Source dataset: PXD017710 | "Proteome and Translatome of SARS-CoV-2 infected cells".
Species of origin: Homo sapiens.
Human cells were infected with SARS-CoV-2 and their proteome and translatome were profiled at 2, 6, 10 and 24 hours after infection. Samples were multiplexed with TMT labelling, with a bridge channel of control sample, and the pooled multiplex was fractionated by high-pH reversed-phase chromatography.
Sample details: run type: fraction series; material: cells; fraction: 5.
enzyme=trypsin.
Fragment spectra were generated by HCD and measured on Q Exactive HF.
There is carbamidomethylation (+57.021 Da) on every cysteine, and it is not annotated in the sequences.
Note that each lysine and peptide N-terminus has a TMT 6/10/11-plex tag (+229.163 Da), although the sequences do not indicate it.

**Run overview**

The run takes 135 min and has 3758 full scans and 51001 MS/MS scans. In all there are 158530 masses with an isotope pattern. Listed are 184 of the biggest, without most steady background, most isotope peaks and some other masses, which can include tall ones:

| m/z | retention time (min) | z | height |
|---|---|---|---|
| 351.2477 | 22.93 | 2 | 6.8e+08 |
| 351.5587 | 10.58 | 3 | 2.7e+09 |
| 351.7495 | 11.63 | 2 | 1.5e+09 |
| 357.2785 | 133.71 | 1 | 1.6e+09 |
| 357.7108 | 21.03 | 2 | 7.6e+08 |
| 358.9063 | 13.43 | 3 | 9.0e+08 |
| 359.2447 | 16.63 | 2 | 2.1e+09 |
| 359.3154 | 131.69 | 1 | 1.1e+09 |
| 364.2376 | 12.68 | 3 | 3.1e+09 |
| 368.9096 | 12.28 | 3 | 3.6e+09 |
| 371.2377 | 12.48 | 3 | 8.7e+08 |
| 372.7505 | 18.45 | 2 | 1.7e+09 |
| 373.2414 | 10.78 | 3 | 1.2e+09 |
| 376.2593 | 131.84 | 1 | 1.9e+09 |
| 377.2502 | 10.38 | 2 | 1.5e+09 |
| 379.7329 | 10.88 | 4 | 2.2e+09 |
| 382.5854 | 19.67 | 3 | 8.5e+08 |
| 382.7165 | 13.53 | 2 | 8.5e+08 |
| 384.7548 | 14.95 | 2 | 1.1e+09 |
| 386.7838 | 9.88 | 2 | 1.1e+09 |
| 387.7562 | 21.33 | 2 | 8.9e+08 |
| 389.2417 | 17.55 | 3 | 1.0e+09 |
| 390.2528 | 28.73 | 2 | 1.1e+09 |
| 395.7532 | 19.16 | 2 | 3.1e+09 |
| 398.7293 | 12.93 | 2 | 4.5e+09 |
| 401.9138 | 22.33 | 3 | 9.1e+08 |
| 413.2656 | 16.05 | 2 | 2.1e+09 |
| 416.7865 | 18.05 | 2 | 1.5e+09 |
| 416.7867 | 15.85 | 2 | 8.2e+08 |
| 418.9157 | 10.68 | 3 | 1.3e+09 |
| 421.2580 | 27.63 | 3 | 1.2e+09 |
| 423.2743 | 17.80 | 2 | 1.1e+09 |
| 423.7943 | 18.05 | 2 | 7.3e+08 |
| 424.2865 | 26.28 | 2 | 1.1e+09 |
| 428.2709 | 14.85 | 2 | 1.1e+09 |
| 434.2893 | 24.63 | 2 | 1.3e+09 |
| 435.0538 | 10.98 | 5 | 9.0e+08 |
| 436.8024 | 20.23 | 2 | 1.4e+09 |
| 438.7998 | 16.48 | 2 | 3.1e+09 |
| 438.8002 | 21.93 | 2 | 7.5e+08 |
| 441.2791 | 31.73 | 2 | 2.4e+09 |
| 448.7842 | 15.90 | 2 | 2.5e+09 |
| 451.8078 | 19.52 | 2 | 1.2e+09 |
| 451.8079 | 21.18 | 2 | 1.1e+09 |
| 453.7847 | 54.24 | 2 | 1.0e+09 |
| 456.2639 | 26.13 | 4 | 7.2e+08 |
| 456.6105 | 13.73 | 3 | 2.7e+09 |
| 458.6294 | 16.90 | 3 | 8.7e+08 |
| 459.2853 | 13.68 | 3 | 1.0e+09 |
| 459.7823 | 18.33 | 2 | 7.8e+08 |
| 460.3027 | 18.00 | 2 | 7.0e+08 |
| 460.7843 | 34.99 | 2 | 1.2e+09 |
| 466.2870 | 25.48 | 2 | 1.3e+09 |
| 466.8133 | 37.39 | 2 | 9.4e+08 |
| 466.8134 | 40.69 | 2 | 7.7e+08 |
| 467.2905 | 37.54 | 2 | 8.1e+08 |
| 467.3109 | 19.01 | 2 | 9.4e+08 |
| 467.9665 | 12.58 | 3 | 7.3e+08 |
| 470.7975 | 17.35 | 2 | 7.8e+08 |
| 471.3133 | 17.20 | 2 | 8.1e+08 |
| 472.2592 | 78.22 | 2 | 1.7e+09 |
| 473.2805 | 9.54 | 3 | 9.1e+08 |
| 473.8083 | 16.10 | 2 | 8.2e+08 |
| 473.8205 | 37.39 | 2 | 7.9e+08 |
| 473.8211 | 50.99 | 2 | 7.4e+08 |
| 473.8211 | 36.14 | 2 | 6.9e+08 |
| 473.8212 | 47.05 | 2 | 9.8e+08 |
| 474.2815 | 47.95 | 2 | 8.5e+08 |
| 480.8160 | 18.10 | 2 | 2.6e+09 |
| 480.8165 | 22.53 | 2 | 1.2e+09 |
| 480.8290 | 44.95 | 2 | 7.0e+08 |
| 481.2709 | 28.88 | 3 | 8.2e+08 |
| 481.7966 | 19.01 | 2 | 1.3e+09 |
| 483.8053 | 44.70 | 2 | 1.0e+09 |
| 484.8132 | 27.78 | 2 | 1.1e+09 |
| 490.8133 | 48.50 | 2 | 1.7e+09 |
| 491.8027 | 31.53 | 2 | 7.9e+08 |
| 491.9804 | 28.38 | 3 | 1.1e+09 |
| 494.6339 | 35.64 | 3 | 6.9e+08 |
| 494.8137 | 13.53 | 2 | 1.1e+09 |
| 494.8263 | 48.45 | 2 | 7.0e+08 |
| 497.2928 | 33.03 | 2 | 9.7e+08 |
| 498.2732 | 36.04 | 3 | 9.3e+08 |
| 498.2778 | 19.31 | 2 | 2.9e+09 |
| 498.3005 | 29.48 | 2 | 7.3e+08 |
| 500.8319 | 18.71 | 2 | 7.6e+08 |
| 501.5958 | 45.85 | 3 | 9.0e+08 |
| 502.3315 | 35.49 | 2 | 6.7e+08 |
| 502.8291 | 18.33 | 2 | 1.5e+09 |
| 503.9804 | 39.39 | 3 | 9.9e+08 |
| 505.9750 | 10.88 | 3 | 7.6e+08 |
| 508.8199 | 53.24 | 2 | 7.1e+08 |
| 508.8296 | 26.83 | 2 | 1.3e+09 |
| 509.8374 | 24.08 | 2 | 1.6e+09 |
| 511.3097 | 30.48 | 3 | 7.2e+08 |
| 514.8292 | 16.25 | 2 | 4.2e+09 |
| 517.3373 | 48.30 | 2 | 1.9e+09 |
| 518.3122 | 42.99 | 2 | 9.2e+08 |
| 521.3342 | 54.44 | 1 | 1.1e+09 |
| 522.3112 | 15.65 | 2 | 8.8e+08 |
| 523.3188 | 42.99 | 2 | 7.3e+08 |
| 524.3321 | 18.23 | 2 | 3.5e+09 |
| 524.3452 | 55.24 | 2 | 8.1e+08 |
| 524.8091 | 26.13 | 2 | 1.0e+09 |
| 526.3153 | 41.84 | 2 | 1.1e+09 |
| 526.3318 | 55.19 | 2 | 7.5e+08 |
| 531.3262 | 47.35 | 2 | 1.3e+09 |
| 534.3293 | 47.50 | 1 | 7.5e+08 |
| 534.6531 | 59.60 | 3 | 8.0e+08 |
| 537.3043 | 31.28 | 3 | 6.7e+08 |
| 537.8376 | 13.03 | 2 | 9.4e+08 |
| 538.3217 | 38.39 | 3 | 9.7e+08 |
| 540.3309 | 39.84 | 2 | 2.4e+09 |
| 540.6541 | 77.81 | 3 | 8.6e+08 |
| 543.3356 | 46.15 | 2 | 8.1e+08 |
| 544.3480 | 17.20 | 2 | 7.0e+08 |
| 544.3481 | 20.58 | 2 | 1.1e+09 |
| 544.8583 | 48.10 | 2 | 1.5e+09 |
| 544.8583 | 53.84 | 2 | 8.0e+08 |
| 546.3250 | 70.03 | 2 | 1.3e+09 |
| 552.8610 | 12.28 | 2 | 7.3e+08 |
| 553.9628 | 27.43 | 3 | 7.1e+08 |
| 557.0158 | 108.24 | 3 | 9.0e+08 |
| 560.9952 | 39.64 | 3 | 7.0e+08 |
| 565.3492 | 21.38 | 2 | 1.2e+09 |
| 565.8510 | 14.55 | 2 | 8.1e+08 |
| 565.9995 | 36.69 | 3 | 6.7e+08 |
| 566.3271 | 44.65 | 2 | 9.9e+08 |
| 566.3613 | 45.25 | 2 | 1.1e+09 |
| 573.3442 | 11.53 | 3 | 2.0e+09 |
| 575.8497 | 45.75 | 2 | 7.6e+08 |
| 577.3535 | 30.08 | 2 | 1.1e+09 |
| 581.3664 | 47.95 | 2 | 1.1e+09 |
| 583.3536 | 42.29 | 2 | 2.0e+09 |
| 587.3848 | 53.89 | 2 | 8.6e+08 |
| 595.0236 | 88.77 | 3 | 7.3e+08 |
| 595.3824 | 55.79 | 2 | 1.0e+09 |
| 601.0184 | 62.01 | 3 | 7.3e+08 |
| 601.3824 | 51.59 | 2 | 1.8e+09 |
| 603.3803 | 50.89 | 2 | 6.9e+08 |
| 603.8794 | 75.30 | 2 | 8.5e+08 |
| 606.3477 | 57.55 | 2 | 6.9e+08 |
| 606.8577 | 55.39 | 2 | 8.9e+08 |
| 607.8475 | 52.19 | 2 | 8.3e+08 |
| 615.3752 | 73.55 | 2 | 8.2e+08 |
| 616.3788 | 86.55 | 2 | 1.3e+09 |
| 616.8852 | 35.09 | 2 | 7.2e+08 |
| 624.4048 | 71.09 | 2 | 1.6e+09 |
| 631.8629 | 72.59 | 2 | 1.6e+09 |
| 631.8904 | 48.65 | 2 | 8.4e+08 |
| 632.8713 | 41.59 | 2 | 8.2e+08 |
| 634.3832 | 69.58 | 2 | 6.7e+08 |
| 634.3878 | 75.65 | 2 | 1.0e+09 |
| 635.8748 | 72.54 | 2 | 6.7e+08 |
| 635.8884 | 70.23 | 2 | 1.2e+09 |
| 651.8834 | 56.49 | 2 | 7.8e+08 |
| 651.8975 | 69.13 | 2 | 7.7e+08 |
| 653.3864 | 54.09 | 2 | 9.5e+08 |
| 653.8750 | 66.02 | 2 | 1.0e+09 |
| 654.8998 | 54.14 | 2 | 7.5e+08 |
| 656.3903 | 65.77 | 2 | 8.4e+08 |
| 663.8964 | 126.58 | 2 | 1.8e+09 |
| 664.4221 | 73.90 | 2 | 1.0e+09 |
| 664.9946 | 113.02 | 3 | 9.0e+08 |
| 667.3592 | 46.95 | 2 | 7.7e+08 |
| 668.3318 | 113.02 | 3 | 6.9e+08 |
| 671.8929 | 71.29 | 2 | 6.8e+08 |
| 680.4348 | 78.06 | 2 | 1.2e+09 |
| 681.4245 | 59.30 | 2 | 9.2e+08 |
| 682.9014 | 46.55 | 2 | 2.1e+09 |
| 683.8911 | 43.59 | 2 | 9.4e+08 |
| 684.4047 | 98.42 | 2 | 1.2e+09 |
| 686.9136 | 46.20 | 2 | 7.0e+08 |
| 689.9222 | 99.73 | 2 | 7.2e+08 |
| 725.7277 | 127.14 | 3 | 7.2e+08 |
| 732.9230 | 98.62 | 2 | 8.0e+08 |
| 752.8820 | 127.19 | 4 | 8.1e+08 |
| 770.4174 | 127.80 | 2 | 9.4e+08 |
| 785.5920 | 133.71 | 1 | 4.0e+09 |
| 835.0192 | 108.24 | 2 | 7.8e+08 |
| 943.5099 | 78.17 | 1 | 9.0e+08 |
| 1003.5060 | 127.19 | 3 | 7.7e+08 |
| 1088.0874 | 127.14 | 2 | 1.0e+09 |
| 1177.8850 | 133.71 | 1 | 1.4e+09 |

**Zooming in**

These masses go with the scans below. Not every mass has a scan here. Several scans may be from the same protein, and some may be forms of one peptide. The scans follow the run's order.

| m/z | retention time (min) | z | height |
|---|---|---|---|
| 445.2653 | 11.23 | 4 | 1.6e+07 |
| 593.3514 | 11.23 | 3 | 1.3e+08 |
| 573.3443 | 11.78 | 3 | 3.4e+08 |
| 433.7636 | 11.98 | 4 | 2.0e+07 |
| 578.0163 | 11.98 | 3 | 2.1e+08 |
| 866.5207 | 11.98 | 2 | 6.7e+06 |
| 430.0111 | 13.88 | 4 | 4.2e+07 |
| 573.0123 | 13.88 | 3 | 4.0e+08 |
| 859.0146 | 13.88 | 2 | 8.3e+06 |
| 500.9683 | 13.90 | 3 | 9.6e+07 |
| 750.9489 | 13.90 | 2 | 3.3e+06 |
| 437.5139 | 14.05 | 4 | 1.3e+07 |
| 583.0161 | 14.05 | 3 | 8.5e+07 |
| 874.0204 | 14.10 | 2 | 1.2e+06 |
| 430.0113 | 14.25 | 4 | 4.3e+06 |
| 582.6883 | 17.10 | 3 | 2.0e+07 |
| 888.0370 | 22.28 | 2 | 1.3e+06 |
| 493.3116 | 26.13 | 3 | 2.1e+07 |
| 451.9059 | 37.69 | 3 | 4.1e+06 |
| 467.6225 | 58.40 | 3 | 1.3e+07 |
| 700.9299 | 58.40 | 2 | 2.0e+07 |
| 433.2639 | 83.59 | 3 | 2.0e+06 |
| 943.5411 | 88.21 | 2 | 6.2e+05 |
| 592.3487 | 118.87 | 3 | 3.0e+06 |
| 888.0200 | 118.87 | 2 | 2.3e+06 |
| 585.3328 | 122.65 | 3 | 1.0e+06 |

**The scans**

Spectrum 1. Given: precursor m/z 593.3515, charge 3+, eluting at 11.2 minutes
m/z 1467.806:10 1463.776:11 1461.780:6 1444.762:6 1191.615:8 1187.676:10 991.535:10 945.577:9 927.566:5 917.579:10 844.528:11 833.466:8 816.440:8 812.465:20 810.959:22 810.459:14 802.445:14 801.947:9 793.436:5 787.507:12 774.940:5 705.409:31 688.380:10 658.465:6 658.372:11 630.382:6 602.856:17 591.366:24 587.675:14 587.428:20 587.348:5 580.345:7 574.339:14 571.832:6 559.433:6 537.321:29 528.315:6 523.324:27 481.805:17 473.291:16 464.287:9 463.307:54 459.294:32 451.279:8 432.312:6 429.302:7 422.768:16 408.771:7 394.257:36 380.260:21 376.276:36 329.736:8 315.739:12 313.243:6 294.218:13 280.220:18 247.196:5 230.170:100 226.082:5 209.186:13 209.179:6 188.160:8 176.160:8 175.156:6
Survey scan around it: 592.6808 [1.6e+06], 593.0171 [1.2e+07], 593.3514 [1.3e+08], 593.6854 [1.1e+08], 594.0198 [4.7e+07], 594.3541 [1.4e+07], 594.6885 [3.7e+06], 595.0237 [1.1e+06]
Peak labels: 230.170 is whole tag, 294.218 is b1(2+), 329.736 is b2(2+), 376.276 is y1, 394.257 is b3(2+), 422.768 is b4(2+), 463.307 is y2, 464.287 is b5-18(2+), 473.291 is b5(2+), 528.315 is b6-18(2+), 537.321 is b6(2+), 559.433 is a1, 574.339 is y3-17, 587.348 is precursor-18(3+), 587.428 is b1, 587.675 is precursor-17(3+), 591.366 is y3, 658.372 is b8(2+), 658.465 is b2, 688.380 is y4-17, 705.409 is y4, 787.507 is b3, 816.440 is y5-17, 833.466 is y5, 844.528 is b4, 917.579 is a5, 927.566 is b5-18, 945.577 is b5, 991.535 is y7, 1187.676 is b7, 1191.615 is y9
Matches:
- KAEGTQNQSK	99%
Protein: Ribosome-binding protein 1 (RRBP1, Q9P2E9)

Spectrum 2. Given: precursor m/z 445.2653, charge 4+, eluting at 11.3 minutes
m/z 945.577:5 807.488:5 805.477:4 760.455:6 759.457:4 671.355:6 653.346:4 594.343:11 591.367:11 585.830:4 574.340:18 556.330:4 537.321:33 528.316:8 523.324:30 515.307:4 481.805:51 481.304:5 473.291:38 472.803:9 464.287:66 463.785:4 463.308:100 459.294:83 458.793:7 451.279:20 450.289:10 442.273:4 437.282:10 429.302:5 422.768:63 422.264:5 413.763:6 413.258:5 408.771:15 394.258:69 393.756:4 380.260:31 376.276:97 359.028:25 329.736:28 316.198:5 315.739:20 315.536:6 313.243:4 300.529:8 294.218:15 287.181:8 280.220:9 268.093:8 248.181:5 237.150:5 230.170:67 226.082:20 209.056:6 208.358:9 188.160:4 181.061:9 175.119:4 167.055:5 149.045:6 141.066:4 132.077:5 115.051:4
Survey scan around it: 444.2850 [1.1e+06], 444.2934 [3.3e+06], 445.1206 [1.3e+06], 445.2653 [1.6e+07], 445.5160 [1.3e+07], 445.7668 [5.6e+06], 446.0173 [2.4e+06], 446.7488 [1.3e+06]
Same neutral mass as scan 1, in a different charge state and at about the same time. Shared peaks include that scan's b3(2+), b4(2+), b5, b5(2+), b6(2+), y1, y2 and y3.
Peak labels: 230.170 is whole tag, 287.181 is y3-18(2+), 294.218 is b1(2+), 329.736 is b2(2+), 376.276 is y1, 394.258 is b3(2+), 413.763 is b4-18(2+), 422.768 is b4(2+), 463.308 is y2, 464.287 is b5-18(2+), 473.291 is b5(2+), 528.316 is b6-18(2+), 537.321 is b6(2+), 574.340 is y3-17, 585.830 is b7-17(2+), 591.367 is y3, 594.343 is b7(2+), 945.577 is b5
Matches:
- KAEGTQNQSK	99%
Protein: Ribosome-binding protein 1 (RRBP1, Q9P2E9)

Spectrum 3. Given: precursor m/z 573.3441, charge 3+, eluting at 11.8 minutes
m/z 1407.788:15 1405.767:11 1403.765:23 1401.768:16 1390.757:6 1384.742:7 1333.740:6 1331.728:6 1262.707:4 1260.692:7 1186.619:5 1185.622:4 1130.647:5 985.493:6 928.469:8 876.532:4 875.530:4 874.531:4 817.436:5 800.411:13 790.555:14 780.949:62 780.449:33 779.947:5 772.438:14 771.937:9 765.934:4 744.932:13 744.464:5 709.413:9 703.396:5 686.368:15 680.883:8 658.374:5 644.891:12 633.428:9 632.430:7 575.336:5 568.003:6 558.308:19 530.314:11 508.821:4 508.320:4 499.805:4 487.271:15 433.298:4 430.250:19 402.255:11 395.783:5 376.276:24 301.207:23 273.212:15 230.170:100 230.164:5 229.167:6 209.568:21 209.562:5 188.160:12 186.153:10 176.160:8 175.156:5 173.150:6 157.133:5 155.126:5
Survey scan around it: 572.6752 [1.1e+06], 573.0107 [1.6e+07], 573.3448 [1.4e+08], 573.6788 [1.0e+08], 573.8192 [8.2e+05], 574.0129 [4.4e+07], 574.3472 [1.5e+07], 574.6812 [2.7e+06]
Peak labels: 230.170 is whole tag, 273.212 is a1, 301.207 is b1, 376.276 is y1, 395.783 is y3(2+), 402.255 is a2, 430.250 is b2, 487.271 is b3, 508.320 is y5-17(2+), 508.821 is y5-17(2+) iso1, 530.314 is a4, 558.308 is b4, 644.891 is y8(2+), 658.374 is a5, 686.368 is b5, 709.413 is y9(2+), 790.555 is y3, 800.411 is b6, 928.469 is b7, 985.493 is b8
Matches:
- AEGAQNQGKK	99%
Protein: Ribosome-binding protein 1 (RRBP1, Q9P2E9)

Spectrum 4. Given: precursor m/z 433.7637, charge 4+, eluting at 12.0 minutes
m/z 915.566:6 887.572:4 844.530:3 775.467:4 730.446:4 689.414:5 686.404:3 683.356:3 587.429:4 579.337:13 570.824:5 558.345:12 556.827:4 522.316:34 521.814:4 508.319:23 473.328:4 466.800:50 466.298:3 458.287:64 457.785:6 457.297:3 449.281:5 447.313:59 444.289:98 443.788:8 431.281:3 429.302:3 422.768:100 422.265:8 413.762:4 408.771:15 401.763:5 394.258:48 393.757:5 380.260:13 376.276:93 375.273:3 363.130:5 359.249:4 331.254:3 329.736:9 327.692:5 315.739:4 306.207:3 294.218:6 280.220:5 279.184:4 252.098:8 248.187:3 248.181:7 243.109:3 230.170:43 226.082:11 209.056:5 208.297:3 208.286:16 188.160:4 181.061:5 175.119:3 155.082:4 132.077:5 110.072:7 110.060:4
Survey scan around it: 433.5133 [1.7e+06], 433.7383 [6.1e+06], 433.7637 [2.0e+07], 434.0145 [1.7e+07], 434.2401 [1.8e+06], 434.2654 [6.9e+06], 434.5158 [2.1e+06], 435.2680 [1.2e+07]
Peak labels: 230.170 is whole tag, 243.109 is internal-QN, 294.218 is b1(2+), 329.736 is b2(2+), 359.249 is y1-17, 376.276 is y1, 394.258 is b3(2+), 413.762 is b4-18(2+), 422.768 is b4(2+), 429.302 is y2-18, 447.313 is y2, 449.281 is b5-18(2+), 458.287 is b5(2+), 522.316 is b6(2+), 558.345 is y3-17, 570.824 is b7-17(2+), 579.337 is b7(2+), 587.429 is b1, 689.414 is y4, 844.530 is b4, 887.572 is a5, 915.566 is b5
Matches:
- KAEGAQNQAK	99%
Protein: Ribosome-binding protein 1 (RRBP1, Q9P2E9)

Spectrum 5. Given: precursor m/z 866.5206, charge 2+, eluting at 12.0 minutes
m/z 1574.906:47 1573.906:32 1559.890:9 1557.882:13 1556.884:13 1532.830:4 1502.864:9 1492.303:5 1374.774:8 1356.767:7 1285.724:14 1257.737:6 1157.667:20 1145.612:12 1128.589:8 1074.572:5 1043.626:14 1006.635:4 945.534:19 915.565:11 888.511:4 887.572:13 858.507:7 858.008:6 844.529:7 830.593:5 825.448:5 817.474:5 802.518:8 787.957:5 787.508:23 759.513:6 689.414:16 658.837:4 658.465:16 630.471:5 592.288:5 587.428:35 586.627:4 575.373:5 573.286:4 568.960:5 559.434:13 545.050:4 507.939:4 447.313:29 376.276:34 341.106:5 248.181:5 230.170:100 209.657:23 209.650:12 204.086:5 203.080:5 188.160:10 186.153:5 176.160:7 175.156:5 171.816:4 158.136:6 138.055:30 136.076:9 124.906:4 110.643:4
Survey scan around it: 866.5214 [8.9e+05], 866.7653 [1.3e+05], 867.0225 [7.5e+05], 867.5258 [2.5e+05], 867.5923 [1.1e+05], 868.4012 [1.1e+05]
Same neutral mass as scan 4, in a different charge state and at about the same time. Recurring here: scan 4's b1, b4, b5, y1, y2 and y4.
Peak labels: 230.170 is whole tag, 376.276 is y1, 447.313 is y2, 559.434 is a1, 575.373 is y3, 587.428 is b1, 630.471 is a2, 658.465 is b2, 689.414 is y4, 759.513 is a3, 787.508 is b3, 817.474 is y5, 844.529 is b4, 858.008 is precursor-17(2+), 858.507 is precursor-17(2+) iso1, 887.572 is a5, 888.511 is y6, 915.565 is b5, 945.534 is y7, 1043.626 is b6, 1074.572 is y8, 1128.589 is y9-17, 1145.612 is y9, 1157.667 is b7, 1257.737 is a8, 1285.724 is b8, 1356.767 is b9
Matches:
- KAEGAQNQAK	99%
Protein: Ribosome-binding protein 1 (RRBP1, Q9P2E9)

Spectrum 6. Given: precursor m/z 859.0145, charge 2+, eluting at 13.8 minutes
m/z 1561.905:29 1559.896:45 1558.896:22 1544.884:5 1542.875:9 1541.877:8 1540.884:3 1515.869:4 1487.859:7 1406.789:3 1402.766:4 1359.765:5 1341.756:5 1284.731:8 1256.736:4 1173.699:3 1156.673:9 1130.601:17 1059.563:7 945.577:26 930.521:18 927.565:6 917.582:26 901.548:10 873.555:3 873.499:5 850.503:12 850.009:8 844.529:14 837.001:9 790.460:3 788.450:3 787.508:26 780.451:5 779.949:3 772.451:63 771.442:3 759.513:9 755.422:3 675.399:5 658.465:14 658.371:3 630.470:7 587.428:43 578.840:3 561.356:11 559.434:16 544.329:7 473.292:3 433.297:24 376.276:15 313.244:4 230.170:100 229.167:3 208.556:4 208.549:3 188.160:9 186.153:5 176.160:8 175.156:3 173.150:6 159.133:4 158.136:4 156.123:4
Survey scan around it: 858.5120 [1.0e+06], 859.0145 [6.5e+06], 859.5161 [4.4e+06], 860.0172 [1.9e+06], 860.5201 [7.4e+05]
Peak labels: 230.170 is whole tag, 376.276 is y1, 433.297 is y2, 473.292 is b5(2+), 544.329 is y3-17, 559.434 is a1, 561.356 is y3, 578.840 is b7(2+), 587.428 is b1, 630.470 is a2, 658.371 is y4-17, 658.465 is b2, 675.399 is y4, 755.422 is y5-17, 759.513 is a3, 772.451 is y5, 787.508 is b3, 844.529 is b4, 850.009 is precursor-18(2+), 850.503 is precursor-17(2+), 873.499 is y6, 917.582 is a5, 927.565 is b5-18, 930.521 is y7, 945.577 is b5, 1059.563 is y8, 1130.601 is y9, 1156.673 is b7, 1256.736 is a8, 1284.731 is b8, 1341.756 is b9
Matches:
- KAEGTPNQGK	99%
Protein: Ribosome-binding protein 1 (RRBP1, Q9P2E9)

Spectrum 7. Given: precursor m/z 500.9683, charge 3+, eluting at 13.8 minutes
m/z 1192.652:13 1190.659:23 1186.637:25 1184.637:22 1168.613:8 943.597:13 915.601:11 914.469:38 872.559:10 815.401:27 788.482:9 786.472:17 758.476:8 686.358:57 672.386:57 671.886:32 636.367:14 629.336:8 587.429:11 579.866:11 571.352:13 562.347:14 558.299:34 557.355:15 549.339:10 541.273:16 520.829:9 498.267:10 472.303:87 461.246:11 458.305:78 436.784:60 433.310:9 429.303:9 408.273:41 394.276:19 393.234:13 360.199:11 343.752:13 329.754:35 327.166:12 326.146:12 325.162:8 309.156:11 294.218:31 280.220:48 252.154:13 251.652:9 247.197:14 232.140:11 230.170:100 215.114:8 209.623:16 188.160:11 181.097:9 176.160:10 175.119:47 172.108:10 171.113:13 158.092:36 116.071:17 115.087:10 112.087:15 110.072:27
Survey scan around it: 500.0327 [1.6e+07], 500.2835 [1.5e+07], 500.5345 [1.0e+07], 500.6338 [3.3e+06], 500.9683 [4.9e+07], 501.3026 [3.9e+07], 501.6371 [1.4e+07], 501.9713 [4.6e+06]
Peak labels: 112.087 is immonium R-17, 158.092 is y1-17, 175.119 is y1, 215.114 is y2-17, 230.170 is whole tag, 232.140 is y2, 294.218 is b1(2+), 309.156 is internal-PTQ-18, 327.166 is internal-PTQ, 343.752 is b2(2+), 360.199 is y3, 408.273 is b3(2+), 436.784 is b4(2+), 461.246 is y4, 472.303 is b5(2+), 520.829 is b6(2+), 541.273 is y5-17, 558.299 is y5, 562.347 is b7-18(2+), 571.352 is b7(2+), 587.429 is b1, 629.336 is y6, 686.358 is y7, 815.401 is y8, 872.559 is b4, 914.469 is y9, 915.601 is a5, 943.597 is b5
Matches:
- KVEGAPTQGR	99%
Protein: Ribosome-binding protein 1 (RRBP1, Q9P2E9)

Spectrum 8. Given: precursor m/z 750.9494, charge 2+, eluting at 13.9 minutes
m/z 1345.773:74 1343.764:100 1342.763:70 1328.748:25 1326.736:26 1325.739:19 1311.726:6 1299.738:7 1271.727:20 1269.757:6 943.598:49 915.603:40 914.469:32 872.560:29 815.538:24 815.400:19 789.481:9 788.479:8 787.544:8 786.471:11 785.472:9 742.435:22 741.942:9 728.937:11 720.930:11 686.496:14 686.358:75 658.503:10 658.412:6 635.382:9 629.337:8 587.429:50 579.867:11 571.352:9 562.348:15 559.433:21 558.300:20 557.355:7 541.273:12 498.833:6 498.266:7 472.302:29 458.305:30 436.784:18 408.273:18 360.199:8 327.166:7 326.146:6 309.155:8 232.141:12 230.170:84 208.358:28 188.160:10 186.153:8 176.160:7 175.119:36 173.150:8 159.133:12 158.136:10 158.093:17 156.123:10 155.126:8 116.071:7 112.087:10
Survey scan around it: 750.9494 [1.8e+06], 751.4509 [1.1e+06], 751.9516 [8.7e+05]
Same neutral mass as scan 7, at another charge and at about the same time. Shared peaks include scan 7's y1, y2, y3, y5, y6, y7, y8 and y9.
Peak labels: 112.087 is immonium R-17, 158.093 is y1-17, 175.119 is y1, 230.170 is whole tag, 232.141 is y2, 309.155 is internal-PTQ-18, 327.166 is internal-PTQ, 360.199 is y3, 472.302 is b5(2+), 541.273 is y5-17, 558.300 is y5, 559.433 is a1, 562.348 is b7-18(2+), 571.352 is b7(2+), 587.429 is b1, 629.337 is y6, 635.382 is b8(2+), 658.503 is a2, 686.358 is y7, 686.496 is b2, 741.942 is precursor-18(2+), 742.435 is precursor-17(2+), 787.544 is a3, 815.400 is y8, 815.538 is b3, 872.560 is b4, 914.469 is y9, 915.603 is a5, 943.598 is b5, 1269.757 is b8
Matches:
- KVEGAPTQGR	99%
Protein: Ribosome-binding protein 1 (RRBP1, Q9P2E9)

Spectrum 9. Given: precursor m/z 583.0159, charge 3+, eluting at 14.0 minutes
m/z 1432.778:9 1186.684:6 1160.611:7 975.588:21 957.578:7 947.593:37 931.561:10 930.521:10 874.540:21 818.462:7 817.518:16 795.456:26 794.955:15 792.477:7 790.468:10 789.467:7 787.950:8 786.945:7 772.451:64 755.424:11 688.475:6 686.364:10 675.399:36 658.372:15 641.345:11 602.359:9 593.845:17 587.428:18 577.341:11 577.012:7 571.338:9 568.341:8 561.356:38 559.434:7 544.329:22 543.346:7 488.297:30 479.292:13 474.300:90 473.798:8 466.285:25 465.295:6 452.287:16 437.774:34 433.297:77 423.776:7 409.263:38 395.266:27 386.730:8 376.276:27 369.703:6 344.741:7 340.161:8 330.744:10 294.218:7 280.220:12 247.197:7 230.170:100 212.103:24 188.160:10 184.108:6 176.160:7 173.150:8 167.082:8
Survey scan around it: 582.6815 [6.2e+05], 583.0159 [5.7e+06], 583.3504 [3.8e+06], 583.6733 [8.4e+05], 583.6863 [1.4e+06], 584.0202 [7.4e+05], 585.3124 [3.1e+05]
Peak labels: 184.108 is internal-PN-28, 212.103 is internal-PN, 230.170 is whole tag, 294.218 is b1(2+), 340.161 is internal-PNQ, 344.741 is b2(2+), 376.276 is y1, 386.730 is y5(2+), 409.263 is b3(2+), 433.297 is y2, 437.774 is b4(2+), 479.292 is b5-18(2+), 488.297 is b5(2+), 543.346 is y3-18, 544.329 is y3-17, 559.434 is a1, 561.356 is y3, 577.012 is precursor-18(3+), 577.341 is precursor-17(3+), 587.428 is b1, 593.845 is b7(2+), 658.372 is y4-17, 675.399 is y4, 688.475 is b2, 755.424 is y5-17, 772.451 is y5, 817.518 is b3, 874.540 is b4, 930.521 is y7, 947.593 is a5, 957.578 is b5-18, 975.588 is b5, 1160.611 is y9, 1186.684 is b7
Matches:
- KTEGTPNQGK	99%
Protein: Ribosome-binding protein 1 (RRBP1, Q9P2E9)

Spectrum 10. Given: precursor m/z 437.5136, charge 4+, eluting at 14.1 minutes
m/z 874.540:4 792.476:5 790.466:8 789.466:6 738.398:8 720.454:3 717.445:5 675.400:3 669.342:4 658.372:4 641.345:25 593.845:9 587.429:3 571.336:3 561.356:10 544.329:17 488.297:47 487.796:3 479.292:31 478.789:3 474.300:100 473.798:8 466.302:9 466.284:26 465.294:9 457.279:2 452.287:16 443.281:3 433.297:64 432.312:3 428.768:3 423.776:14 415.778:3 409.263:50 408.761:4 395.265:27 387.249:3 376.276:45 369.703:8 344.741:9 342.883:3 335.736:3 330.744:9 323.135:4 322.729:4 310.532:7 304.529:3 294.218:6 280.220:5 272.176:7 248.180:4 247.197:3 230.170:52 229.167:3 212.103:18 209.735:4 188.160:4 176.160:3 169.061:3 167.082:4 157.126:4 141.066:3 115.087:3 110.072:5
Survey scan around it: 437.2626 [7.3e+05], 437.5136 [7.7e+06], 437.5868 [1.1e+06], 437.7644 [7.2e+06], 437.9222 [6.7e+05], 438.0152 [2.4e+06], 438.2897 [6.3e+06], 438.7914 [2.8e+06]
The same neutral mass as scan 9, in a different charge state and at about the same time. Shared peaks include that scan's b3(2+), b4, b5(2+), b7(2+), y1, y2, y3 and y4.
Peak labels: 212.103 is internal-PN, 230.170 is whole tag, 294.218 is b1(2+), 335.736 is b2-18(2+), 344.741 is b2(2+), 376.276 is y1, 409.263 is b3(2+), 428.768 is b4-18(2+), 433.297 is y2, 479.292 is b5-18(2+), 488.297 is b5(2+), 544.329 is y3-17, 561.356 is y3, 587.429 is b1, 593.845 is b7(2+), 658.372 is y4-17, 675.400 is y4, 874.540 is b4
Matches:
- KTEGTPNQGK	99%
Protein: Ribosome-binding protein 1 (RRBP1, Q9P2E9)

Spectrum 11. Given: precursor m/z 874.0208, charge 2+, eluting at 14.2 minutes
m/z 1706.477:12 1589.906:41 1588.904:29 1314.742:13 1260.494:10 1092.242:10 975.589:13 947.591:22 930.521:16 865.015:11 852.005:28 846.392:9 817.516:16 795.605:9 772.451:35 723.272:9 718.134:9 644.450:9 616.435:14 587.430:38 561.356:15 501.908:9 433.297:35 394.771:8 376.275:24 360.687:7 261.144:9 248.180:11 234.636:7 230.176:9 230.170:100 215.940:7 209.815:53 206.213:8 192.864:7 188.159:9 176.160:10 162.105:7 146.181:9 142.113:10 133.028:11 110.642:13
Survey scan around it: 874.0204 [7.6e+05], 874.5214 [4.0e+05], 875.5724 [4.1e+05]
Same neutral mass as scan 9, in a different charge state and at about the same time. Recurring here: that scan's b1, b3, b5, y1, y2, y3, y5 and y7.
Peak labels: 230.170 is whole tag, 376.275 is y1, 433.297 is y2, 561.356 is y3, 587.430 is b1, 772.451 is y5, 817.516 is b3, 865.015 is precursor-18(2+), 930.521 is y7, 947.591 is a5, 975.589 is b5, 1314.742 is b8
Matches:
- KTEGTPNQGK	99%
Protein: Ribosome-binding protein 1 (RRBP1, Q9P2E9)

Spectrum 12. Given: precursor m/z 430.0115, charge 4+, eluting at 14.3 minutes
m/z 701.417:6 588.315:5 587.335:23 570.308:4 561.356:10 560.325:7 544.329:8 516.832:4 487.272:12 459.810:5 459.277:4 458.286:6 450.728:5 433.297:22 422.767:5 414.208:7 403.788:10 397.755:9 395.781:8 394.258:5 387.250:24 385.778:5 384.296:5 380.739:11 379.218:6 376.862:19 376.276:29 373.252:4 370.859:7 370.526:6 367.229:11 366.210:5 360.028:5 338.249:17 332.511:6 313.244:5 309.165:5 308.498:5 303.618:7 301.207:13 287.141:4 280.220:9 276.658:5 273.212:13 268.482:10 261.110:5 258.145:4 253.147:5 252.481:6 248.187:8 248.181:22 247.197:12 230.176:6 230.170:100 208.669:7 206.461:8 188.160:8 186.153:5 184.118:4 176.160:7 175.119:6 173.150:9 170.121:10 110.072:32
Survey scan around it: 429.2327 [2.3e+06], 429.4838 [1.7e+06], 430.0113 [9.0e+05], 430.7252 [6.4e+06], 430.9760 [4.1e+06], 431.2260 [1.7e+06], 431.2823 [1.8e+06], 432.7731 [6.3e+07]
Peak labels: 230.170 is whole tag, 273.212 is a1, 301.207 is b1, 376.276 is y1, 395.781 is y3(2+), 459.277 is a3, 459.810 is y4(2+), 487.272 is b3, 516.832 is y5(2+), 560.325 is a4, 570.308 is b4-18, 588.315 is b4
Matches:
- AEGTPNQGKK	85%
- something else	15%
Protein: Ribosome-binding protein 1 (RRBP1, Q9P2E9)

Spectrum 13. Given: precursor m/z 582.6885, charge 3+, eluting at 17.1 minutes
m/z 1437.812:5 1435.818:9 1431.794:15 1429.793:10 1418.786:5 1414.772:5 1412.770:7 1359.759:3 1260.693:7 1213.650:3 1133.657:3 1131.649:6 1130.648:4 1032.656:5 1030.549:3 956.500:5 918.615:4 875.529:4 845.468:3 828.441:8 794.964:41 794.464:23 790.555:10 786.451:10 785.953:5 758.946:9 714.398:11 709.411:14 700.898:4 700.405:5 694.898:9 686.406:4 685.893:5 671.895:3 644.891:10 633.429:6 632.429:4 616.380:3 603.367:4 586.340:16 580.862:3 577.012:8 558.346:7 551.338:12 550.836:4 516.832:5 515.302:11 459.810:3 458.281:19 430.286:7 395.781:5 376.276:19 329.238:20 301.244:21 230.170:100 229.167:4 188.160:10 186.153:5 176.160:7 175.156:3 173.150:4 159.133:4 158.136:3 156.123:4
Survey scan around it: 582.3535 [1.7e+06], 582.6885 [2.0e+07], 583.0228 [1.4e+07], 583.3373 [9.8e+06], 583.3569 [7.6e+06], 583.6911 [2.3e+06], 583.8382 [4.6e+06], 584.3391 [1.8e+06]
Peak labels: 230.170 is whole tag, 301.244 is a1, 329.238 is b1, 376.276 is y1, 395.781 is y3(2+), 430.286 is a2, 458.281 is b2, 459.810 is y4(2+), 515.302 is b3, 516.832 is y5(2+), 558.346 is a4, 577.012 is precursor-17(3+), 580.862 is y6(2+), 586.340 is b4, 616.380 is y7(2+), 644.891 is y8(2+), 685.893 is b9(2+), 686.406 is a5, 700.405 is y9-18(2+), 700.898 is y9-17(2+), 709.411 is y9(2+), 714.398 is b5, 790.555 is y3, 828.441 is b6, 918.615 is y4, 956.500 is b7, 1032.656 is y5
Matches:
- VEGAQNQGKK	99%
Protein: Ribosome-binding protein 1 (RRBP1, Q9P2E9)

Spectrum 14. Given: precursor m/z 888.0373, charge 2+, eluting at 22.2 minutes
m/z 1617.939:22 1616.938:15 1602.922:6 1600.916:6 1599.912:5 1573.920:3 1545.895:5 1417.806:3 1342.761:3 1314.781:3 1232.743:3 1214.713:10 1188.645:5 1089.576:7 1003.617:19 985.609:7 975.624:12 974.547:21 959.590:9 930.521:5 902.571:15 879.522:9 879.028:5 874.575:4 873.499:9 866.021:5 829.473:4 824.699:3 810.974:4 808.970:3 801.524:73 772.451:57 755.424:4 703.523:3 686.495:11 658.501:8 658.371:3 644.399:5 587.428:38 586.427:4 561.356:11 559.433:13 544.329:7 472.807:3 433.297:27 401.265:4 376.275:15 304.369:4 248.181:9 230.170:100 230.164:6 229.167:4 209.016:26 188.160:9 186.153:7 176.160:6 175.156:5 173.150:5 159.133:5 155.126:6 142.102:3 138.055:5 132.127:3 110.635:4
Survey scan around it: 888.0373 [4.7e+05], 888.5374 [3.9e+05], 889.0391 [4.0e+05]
Peak labels: 230.170 is whole tag, 376.275 is y1, 433.297 is y2, 544.329 is y3-17, 559.433 is a1, 561.356 is y3, 587.428 is b1, 658.371 is y4-17, 658.501 is a2, 686.495 is b2, 755.424 is y5-17, 772.451 is y5, 801.524 is b3, 873.499 is y6, 874.575 is a4, 879.028 is precursor-18(2+), 879.522 is precursor-17(2+), 902.571 is b4, 974.547 is y7, 975.624 is a5, 985.609 is b5-18, 1003.617 is b5, 1089.576 is y8, 1188.645 is y9, 1214.713 is b7, 1314.781 is a8, 1342.761 is b8
Matches:
- KVDTTPNQGK	99%
Protein: Ribosome-binding protein 1 (RRBP1, Q9P2E9)

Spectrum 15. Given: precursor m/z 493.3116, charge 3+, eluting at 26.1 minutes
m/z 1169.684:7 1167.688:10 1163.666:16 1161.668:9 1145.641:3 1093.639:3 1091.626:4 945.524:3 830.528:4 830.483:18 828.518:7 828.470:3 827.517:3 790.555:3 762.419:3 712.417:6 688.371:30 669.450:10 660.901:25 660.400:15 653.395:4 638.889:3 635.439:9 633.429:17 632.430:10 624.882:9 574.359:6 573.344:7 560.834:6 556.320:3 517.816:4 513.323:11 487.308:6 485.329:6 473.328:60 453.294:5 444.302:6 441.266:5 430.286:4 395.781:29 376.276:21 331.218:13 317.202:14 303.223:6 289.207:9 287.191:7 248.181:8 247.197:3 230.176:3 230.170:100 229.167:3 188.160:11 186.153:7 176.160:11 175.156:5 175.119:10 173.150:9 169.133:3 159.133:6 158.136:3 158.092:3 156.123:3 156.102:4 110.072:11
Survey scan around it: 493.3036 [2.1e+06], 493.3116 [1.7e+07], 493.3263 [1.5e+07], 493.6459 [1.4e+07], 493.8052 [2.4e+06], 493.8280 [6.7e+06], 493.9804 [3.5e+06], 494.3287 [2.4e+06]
Peak labels: 230.170 is whole tag, 303.223 is a1, 331.218 is b1, 376.276 is y1, 395.781 is y3(2+), 444.302 is b2, 453.294 is y4(2+), 487.308 is precursor-18(3+), 517.816 is y5(2+), 573.344 is b3, 574.359 is y6(2+), 688.371 is b4, 790.555 is y3
Matches:
- TLEDGKK	98%
Protein: Thioredoxin domain-containing protein 12 (TXNDC12, O95881)

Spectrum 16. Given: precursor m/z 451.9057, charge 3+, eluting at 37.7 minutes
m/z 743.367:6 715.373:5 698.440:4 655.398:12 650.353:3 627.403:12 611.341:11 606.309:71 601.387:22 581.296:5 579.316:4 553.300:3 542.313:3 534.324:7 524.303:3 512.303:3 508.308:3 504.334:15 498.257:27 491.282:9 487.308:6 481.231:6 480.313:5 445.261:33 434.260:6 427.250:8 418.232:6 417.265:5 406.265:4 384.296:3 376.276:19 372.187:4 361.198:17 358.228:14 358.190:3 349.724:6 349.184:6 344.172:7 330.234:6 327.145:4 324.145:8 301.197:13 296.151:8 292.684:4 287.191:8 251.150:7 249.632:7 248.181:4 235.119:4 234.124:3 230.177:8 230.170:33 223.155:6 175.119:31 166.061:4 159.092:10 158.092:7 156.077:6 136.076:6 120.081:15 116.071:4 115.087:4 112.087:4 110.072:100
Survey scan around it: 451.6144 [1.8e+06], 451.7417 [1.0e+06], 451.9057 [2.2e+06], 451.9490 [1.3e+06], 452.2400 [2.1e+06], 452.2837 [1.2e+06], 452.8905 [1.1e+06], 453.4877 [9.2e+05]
Peak labels: 110.072 is immonium H, 112.087 is immonium R-17, 120.081 is immonium F, 158.092 is y1-17, 159.092 is immonium W, 175.119 is y1, 223.155 is internal-HI-28, 230.170 is whole tag, 249.632 is y3(2+), 251.150 is internal-HI, 287.191 is b1, 296.151 is internal-HW-28, 324.145 is internal-HW, 344.172 is y2-17, 361.198 is y2, 372.187 is b5(2+), 406.265 is a2, 434.260 is b2, 481.231 is y3-17, 491.282 is b3, 498.257 is y3, 581.296 is b8-18(2+), 606.309 is b4, 611.341 is y4, 715.373 is a5, 743.367 is b5
Matches:
- GFGDHIHWR	99%
Protein: Thioredoxin domain-containing protein 12 (TXNDC12, O95881)

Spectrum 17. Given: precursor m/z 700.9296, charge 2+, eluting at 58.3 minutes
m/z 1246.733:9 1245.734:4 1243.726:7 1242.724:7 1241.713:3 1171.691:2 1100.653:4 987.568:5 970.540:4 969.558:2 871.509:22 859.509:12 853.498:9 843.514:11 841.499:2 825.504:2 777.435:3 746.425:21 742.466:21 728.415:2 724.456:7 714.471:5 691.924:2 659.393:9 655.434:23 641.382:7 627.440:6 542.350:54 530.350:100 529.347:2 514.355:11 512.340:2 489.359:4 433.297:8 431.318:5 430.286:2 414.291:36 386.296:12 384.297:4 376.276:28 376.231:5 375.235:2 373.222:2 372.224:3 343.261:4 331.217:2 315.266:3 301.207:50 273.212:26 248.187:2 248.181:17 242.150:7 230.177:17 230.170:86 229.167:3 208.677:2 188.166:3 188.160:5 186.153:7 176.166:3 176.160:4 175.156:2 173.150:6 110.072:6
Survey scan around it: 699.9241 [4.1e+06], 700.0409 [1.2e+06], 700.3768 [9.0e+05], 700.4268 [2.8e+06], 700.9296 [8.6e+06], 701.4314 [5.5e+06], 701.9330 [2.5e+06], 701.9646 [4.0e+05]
Peak labels: 230.170 is whole tag, 242.150 is internal-LQ, 273.212 is a1, 301.207 is b1, 376.276 is y1, 386.296 is a2, 414.291 is b2, 433.297 is y2, 512.340 is y3-18, 514.355 is a3, 530.350 is y3, 542.350 is b3, 627.440 is a4, 641.382 is y4-18, 655.434 is b4, 659.393 is y4, 691.924 is precursor-18(2+), 714.471 is a5, 724.456 is b5-18, 728.415 is y5-18, 742.466 is b5, 746.425 is y5, 841.499 is y6-18, 843.514 is a6, 853.498 is b6-18, 859.509 is y6, 871.509 is b6, 969.558 is y7-18, 970.540 is y7-17, 987.568 is y7, 1100.653 is y8
Matches:
- ALQLSEPGK	99%
Protein: Transmembrane protein 126A (TMEM126A, Q9H061)

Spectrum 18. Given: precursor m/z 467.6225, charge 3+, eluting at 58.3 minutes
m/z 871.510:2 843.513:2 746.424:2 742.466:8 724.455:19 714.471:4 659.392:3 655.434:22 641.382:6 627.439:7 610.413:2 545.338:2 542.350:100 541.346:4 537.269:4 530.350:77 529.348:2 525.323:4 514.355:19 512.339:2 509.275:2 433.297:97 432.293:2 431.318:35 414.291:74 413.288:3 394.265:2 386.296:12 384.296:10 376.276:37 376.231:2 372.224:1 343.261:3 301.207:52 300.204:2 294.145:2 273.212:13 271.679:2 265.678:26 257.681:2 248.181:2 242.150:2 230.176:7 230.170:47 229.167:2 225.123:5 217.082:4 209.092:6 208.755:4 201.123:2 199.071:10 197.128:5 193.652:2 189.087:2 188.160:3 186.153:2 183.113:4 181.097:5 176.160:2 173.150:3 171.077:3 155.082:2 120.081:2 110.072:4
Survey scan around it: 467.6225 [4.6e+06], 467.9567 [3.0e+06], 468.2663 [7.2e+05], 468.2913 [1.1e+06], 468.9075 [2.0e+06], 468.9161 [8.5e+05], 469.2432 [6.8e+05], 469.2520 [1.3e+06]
The same neutral mass as scan 17, in a different charge state and at about the same time. Shared peaks include scan 17's b4, b5, b6, y1, y2, y3, y4 and y5.
Peak labels: 155.082 is internal-PG, 183.113 is internal-LS-18, 189.087 is internal-SE-28, 199.071 is internal-SE-18, 201.123 is internal-LS, 217.082 is internal-SE, 230.170 is whole tag, 242.150 is internal-LQ, 265.678 is y3(2+), 273.212 is a1, 301.207 is b1, 376.276 is y1, 386.296 is a2, 414.291 is b2, 433.297 is y2, 512.339 is y3-18, 514.355 is a3, 525.323 is b3-17, 530.350 is y3, 542.350 is b3, 627.439 is a4, 641.382 is y4-18, 655.434 is b4, 659.392 is y4, 714.471 is a5, 724.455 is b5-18, 742.466 is b5, 746.424 is y5, 843.513 is a6, 871.510 is b6
Matches:
- ALQLSEPGK	99%
Protein: Transmembrane protein 126A (TMEM126A, Q9H061)

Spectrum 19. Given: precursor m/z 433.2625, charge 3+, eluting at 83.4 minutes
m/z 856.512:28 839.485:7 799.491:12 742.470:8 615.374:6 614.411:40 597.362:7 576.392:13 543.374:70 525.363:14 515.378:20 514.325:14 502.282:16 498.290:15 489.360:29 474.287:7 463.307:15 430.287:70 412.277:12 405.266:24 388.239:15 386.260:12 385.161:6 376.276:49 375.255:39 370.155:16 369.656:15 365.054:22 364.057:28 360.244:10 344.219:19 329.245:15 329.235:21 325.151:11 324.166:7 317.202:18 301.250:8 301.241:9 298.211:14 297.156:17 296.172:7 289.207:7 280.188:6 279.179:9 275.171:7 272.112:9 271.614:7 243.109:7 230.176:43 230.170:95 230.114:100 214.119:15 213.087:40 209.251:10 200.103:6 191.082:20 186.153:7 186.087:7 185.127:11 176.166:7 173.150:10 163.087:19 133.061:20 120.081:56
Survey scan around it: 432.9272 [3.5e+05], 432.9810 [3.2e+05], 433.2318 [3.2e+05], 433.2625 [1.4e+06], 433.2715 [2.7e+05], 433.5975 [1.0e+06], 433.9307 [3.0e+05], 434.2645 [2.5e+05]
Peak labels: -
Matches: unidentified

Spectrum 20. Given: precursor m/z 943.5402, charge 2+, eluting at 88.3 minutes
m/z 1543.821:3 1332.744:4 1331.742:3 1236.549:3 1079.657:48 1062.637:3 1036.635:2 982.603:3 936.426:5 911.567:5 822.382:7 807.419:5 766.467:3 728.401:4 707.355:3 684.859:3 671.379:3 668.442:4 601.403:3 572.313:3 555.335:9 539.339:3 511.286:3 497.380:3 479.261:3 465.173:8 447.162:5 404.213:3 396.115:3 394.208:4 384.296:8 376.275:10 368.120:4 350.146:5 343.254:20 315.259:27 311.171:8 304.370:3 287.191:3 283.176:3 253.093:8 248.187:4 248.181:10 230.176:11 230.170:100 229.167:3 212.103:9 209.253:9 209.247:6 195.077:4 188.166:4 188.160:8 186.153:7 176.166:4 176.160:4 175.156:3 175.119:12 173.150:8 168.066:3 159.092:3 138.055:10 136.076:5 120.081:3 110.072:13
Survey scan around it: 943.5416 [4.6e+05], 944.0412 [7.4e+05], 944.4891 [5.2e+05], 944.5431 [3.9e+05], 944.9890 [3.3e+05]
Peak labels: 110.072 is immonium H, 175.119 is y1, 230.170 is whole tag, 311.171 is internal-PNV, 315.259 is a1, 343.254 is b1, 350.146 is internal-PDH, 368.120 is internal-DHD, 465.173 is internal-PDHD, 479.261 is internal-PAPNV, 511.286 is internal-PNVTV, 555.335 is b3, 601.403 is y5, 684.859 is b11-18(2+), 807.419 is b5, 911.567 is y8, 982.603 is y9, 1062.637 is y10-17, 1079.657 is y10, 1331.742 is y12, 1332.744 is y12 iso1, 1543.821 is y14
Matches:
- IPDHDPAPNVTVLLR	99%
Protein: Ribosome-binding protein 1 (RRBP1, Q9P2E9)

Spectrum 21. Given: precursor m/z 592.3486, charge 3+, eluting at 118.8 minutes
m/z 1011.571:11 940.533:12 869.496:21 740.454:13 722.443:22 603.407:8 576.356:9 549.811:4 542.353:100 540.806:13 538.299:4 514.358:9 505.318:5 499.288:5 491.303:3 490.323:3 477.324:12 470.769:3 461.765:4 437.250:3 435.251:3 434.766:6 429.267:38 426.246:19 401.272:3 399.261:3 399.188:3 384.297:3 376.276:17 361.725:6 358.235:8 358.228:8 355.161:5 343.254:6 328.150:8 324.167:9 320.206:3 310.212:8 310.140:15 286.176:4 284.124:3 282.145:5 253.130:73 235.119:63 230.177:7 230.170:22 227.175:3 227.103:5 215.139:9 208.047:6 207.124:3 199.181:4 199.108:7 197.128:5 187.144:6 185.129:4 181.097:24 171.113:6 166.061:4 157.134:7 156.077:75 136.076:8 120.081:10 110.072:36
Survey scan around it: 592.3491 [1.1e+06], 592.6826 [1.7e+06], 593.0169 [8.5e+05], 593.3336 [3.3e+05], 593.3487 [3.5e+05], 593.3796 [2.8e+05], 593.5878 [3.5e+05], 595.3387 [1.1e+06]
Peak labels: 110.072 is immonium H, 156.077 is y1, 157.134 is internal-AL-28, 171.113 is internal-PT-28, 181.097 is internal-PT-18, 185.129 is internal-AL, 187.144 is internal-LT-28, 197.128 is internal-LT-18, 199.108 is internal-PT, 199.181 is internal-IL-28, 215.139 is internal-LT, 227.175 is internal-IL, 230.170 is whole tag, 235.119 is y2-18, 253.130 is y2, 286.176 is internal-TLA, 310.140 is internal-PTE-18, 324.167 is y3, 328.150 is internal-PTE, 358.228 is b1, 399.188 is internal-PTEA, 399.261 is internal-AILT, 401.272 is a2, 429.267 is b2, 437.250 is y4, 514.358 is a3, 538.299 is y5, 542.353 is b3, 722.443 is b5-18, 740.454 is b5, 869.496 is b6, 940.533 is b7, 1011.571 is b8
Matches:
- QALPTEAAILTLAPH	99%
Protein: Lysophosphatidylcholine acyltransferase 1 (LPCAT1, Q8NF37)

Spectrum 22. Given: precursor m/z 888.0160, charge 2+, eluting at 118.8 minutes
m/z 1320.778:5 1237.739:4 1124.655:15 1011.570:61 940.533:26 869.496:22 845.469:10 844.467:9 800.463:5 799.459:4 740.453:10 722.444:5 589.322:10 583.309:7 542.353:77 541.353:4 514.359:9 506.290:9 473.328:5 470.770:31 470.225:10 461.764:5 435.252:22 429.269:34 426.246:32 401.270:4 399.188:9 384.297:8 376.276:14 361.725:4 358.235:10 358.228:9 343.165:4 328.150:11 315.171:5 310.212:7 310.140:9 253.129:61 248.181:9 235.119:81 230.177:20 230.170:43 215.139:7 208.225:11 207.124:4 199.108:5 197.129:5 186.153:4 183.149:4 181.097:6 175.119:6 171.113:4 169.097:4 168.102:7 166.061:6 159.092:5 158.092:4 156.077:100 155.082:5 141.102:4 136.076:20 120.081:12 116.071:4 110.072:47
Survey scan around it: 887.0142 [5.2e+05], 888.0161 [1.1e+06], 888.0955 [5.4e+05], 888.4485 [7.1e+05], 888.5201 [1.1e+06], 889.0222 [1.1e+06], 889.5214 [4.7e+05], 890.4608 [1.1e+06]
Same neutral mass as scan 21, in a different charge state and at about the same time. The peaks in common include that scan's b2, b3, b5, b6, b7, b8, y1 and y2.
Peak labels: 110.072 is immonium H, 141.102 is internal-AP-28, 156.077 is y1, 169.097 is internal-AP, 171.113 is internal-PT-28, 181.097 is internal-PT-18, 197.129 is internal-LT-18, 199.108 is internal-PT, 215.139 is internal-LT, 230.170 is whole tag, 235.119 is y2-18, 253.129 is y2, 310.140 is internal-PTE-18, 328.150 is internal-PTE, 358.228 is b1, 399.188 is internal-PTEA, 401.270 is a2, 429.269 is b2, 470.225 is internal-PTEAA, 514.359 is a3, 542.353 is b3, 583.309 is internal-PTEAAI, 722.444 is b5-18, 740.453 is b5, 869.496 is b6, 940.533 is b7, 1011.570 is b8, 1124.655 is b9, 1237.739 is b10, 1320.778 is b11-18
Matches:
- QALPTEAAILTLAPH	99%
Protein: Lysophosphatidylcholine acyltransferase 1 (LPCAT1, Q8NF37)

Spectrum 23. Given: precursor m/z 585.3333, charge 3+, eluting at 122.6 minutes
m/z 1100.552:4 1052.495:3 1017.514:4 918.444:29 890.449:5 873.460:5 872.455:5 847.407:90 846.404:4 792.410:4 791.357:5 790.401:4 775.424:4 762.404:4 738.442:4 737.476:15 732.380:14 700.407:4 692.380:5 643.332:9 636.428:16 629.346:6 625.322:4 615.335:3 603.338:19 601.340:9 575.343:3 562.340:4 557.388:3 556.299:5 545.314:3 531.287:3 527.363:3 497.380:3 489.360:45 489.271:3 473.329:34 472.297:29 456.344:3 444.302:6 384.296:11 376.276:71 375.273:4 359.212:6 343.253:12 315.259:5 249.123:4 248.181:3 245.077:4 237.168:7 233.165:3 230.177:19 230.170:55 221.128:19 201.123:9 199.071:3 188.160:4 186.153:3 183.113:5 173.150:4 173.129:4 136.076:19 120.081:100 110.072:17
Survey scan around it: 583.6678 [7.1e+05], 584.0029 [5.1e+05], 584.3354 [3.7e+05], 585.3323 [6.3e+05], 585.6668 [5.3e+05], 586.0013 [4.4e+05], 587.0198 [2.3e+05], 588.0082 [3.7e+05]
Peak labels: 120.081 is immonium F, 173.129 is internal-VT-28, 183.113 is internal-VT-18, 201.123 is internal-VT, 221.128 is internal-TF-28, 230.170 is whole tag, 245.077 is internal-ED, 249.123 is internal-TF, 315.259 is a1, 343.253 is b1, 376.276 is y1, 444.302 is a2, 472.297 is b2, 489.360 is y2, 575.343 is a3, 603.338 is b3, 636.428 is y3, 732.380 is b4, 737.476 is y4, 847.407 is b5, 890.449 is a6, 918.444 is b6, 1017.514 is b7, 1100.552 is b8-18
Matches:
- LEMEDAVTFLK	99%
Protein: FAST kinase domain-containing protein 2, mitochondrial (FASTKD2, Q9NYY8)

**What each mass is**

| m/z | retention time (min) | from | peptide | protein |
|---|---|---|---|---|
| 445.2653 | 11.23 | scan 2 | KAEGTQNQSK | RRBP1 |
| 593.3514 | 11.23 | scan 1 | KAEGTQNQSK | RRBP1 |
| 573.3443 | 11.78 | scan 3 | AEGAQNQGKK | RRBP1 |
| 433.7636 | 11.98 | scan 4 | KAEGAQNQAK | RRBP1 |
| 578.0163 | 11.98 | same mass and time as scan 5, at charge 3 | KAEGAQNQAK | RRBP1 |
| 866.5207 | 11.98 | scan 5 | KAEGAQNQAK | RRBP1 |
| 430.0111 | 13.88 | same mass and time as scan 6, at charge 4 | KAEGTPNQGK | RRBP1 |
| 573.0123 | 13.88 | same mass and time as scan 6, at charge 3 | KAEGTPNQGK | RRBP1 |
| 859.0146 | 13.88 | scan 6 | KAEGTPNQGK | RRBP1 |
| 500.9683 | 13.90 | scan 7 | KVEGAPTQGR | RRBP1 |
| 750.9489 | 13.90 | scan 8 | KVEGAPTQGR | RRBP1 |
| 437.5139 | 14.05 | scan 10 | KTEGTPNQGK | RRBP1 |
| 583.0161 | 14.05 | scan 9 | KTEGTPNQGK | RRBP1 |
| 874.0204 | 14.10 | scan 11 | KTEGTPNQGK | RRBP1 |
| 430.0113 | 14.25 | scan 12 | AEGTPNQGKK | RRBP1 |
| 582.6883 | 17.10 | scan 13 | VEGAQNQGKK | RRBP1 |
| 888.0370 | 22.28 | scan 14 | KVDTTPNQGK | RRBP1 |
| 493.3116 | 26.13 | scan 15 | TLEDGKK | TXNDC12 |
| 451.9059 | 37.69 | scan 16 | GFGDHIHWR | TXNDC12 |
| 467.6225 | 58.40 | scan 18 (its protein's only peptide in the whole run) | ALQLSEPGK | TMEM126A (rests on one peptide) |
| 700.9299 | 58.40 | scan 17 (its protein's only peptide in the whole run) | ALQLSEPGK | TMEM126A (rests on one peptide) |
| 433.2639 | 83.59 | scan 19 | unknown | - |
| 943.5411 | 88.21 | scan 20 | IPDHDPAPNVTVLLR | RRBP1 |
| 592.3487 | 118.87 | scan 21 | QALPTEAAILTLAPH | LPCAT1 |
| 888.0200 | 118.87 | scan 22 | QALPTEAAILTLAPH | LPCAT1 |
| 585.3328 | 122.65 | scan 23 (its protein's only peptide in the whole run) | LEMEDAVTFLK | FASTKD2 (rests on one peptide) |

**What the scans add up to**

- Scans 1, 2, 3, 4, 5, 6, 7, 8, 9, 10, 11, 12, 13, 14 and 20: 10 peptides of Ribosome-binding protein 1 (RRBP1, Q9P2E9). These scans cover residues 83-97, 201-210, 221-240, 262-300 and 302-311 of its 1410 residues.
- Scans 15 and 16: 2 peptides of Thioredoxin domain-containing protein 12 (TXNDC12, O95881). These scans cover residues 33-48 of its 172 residues.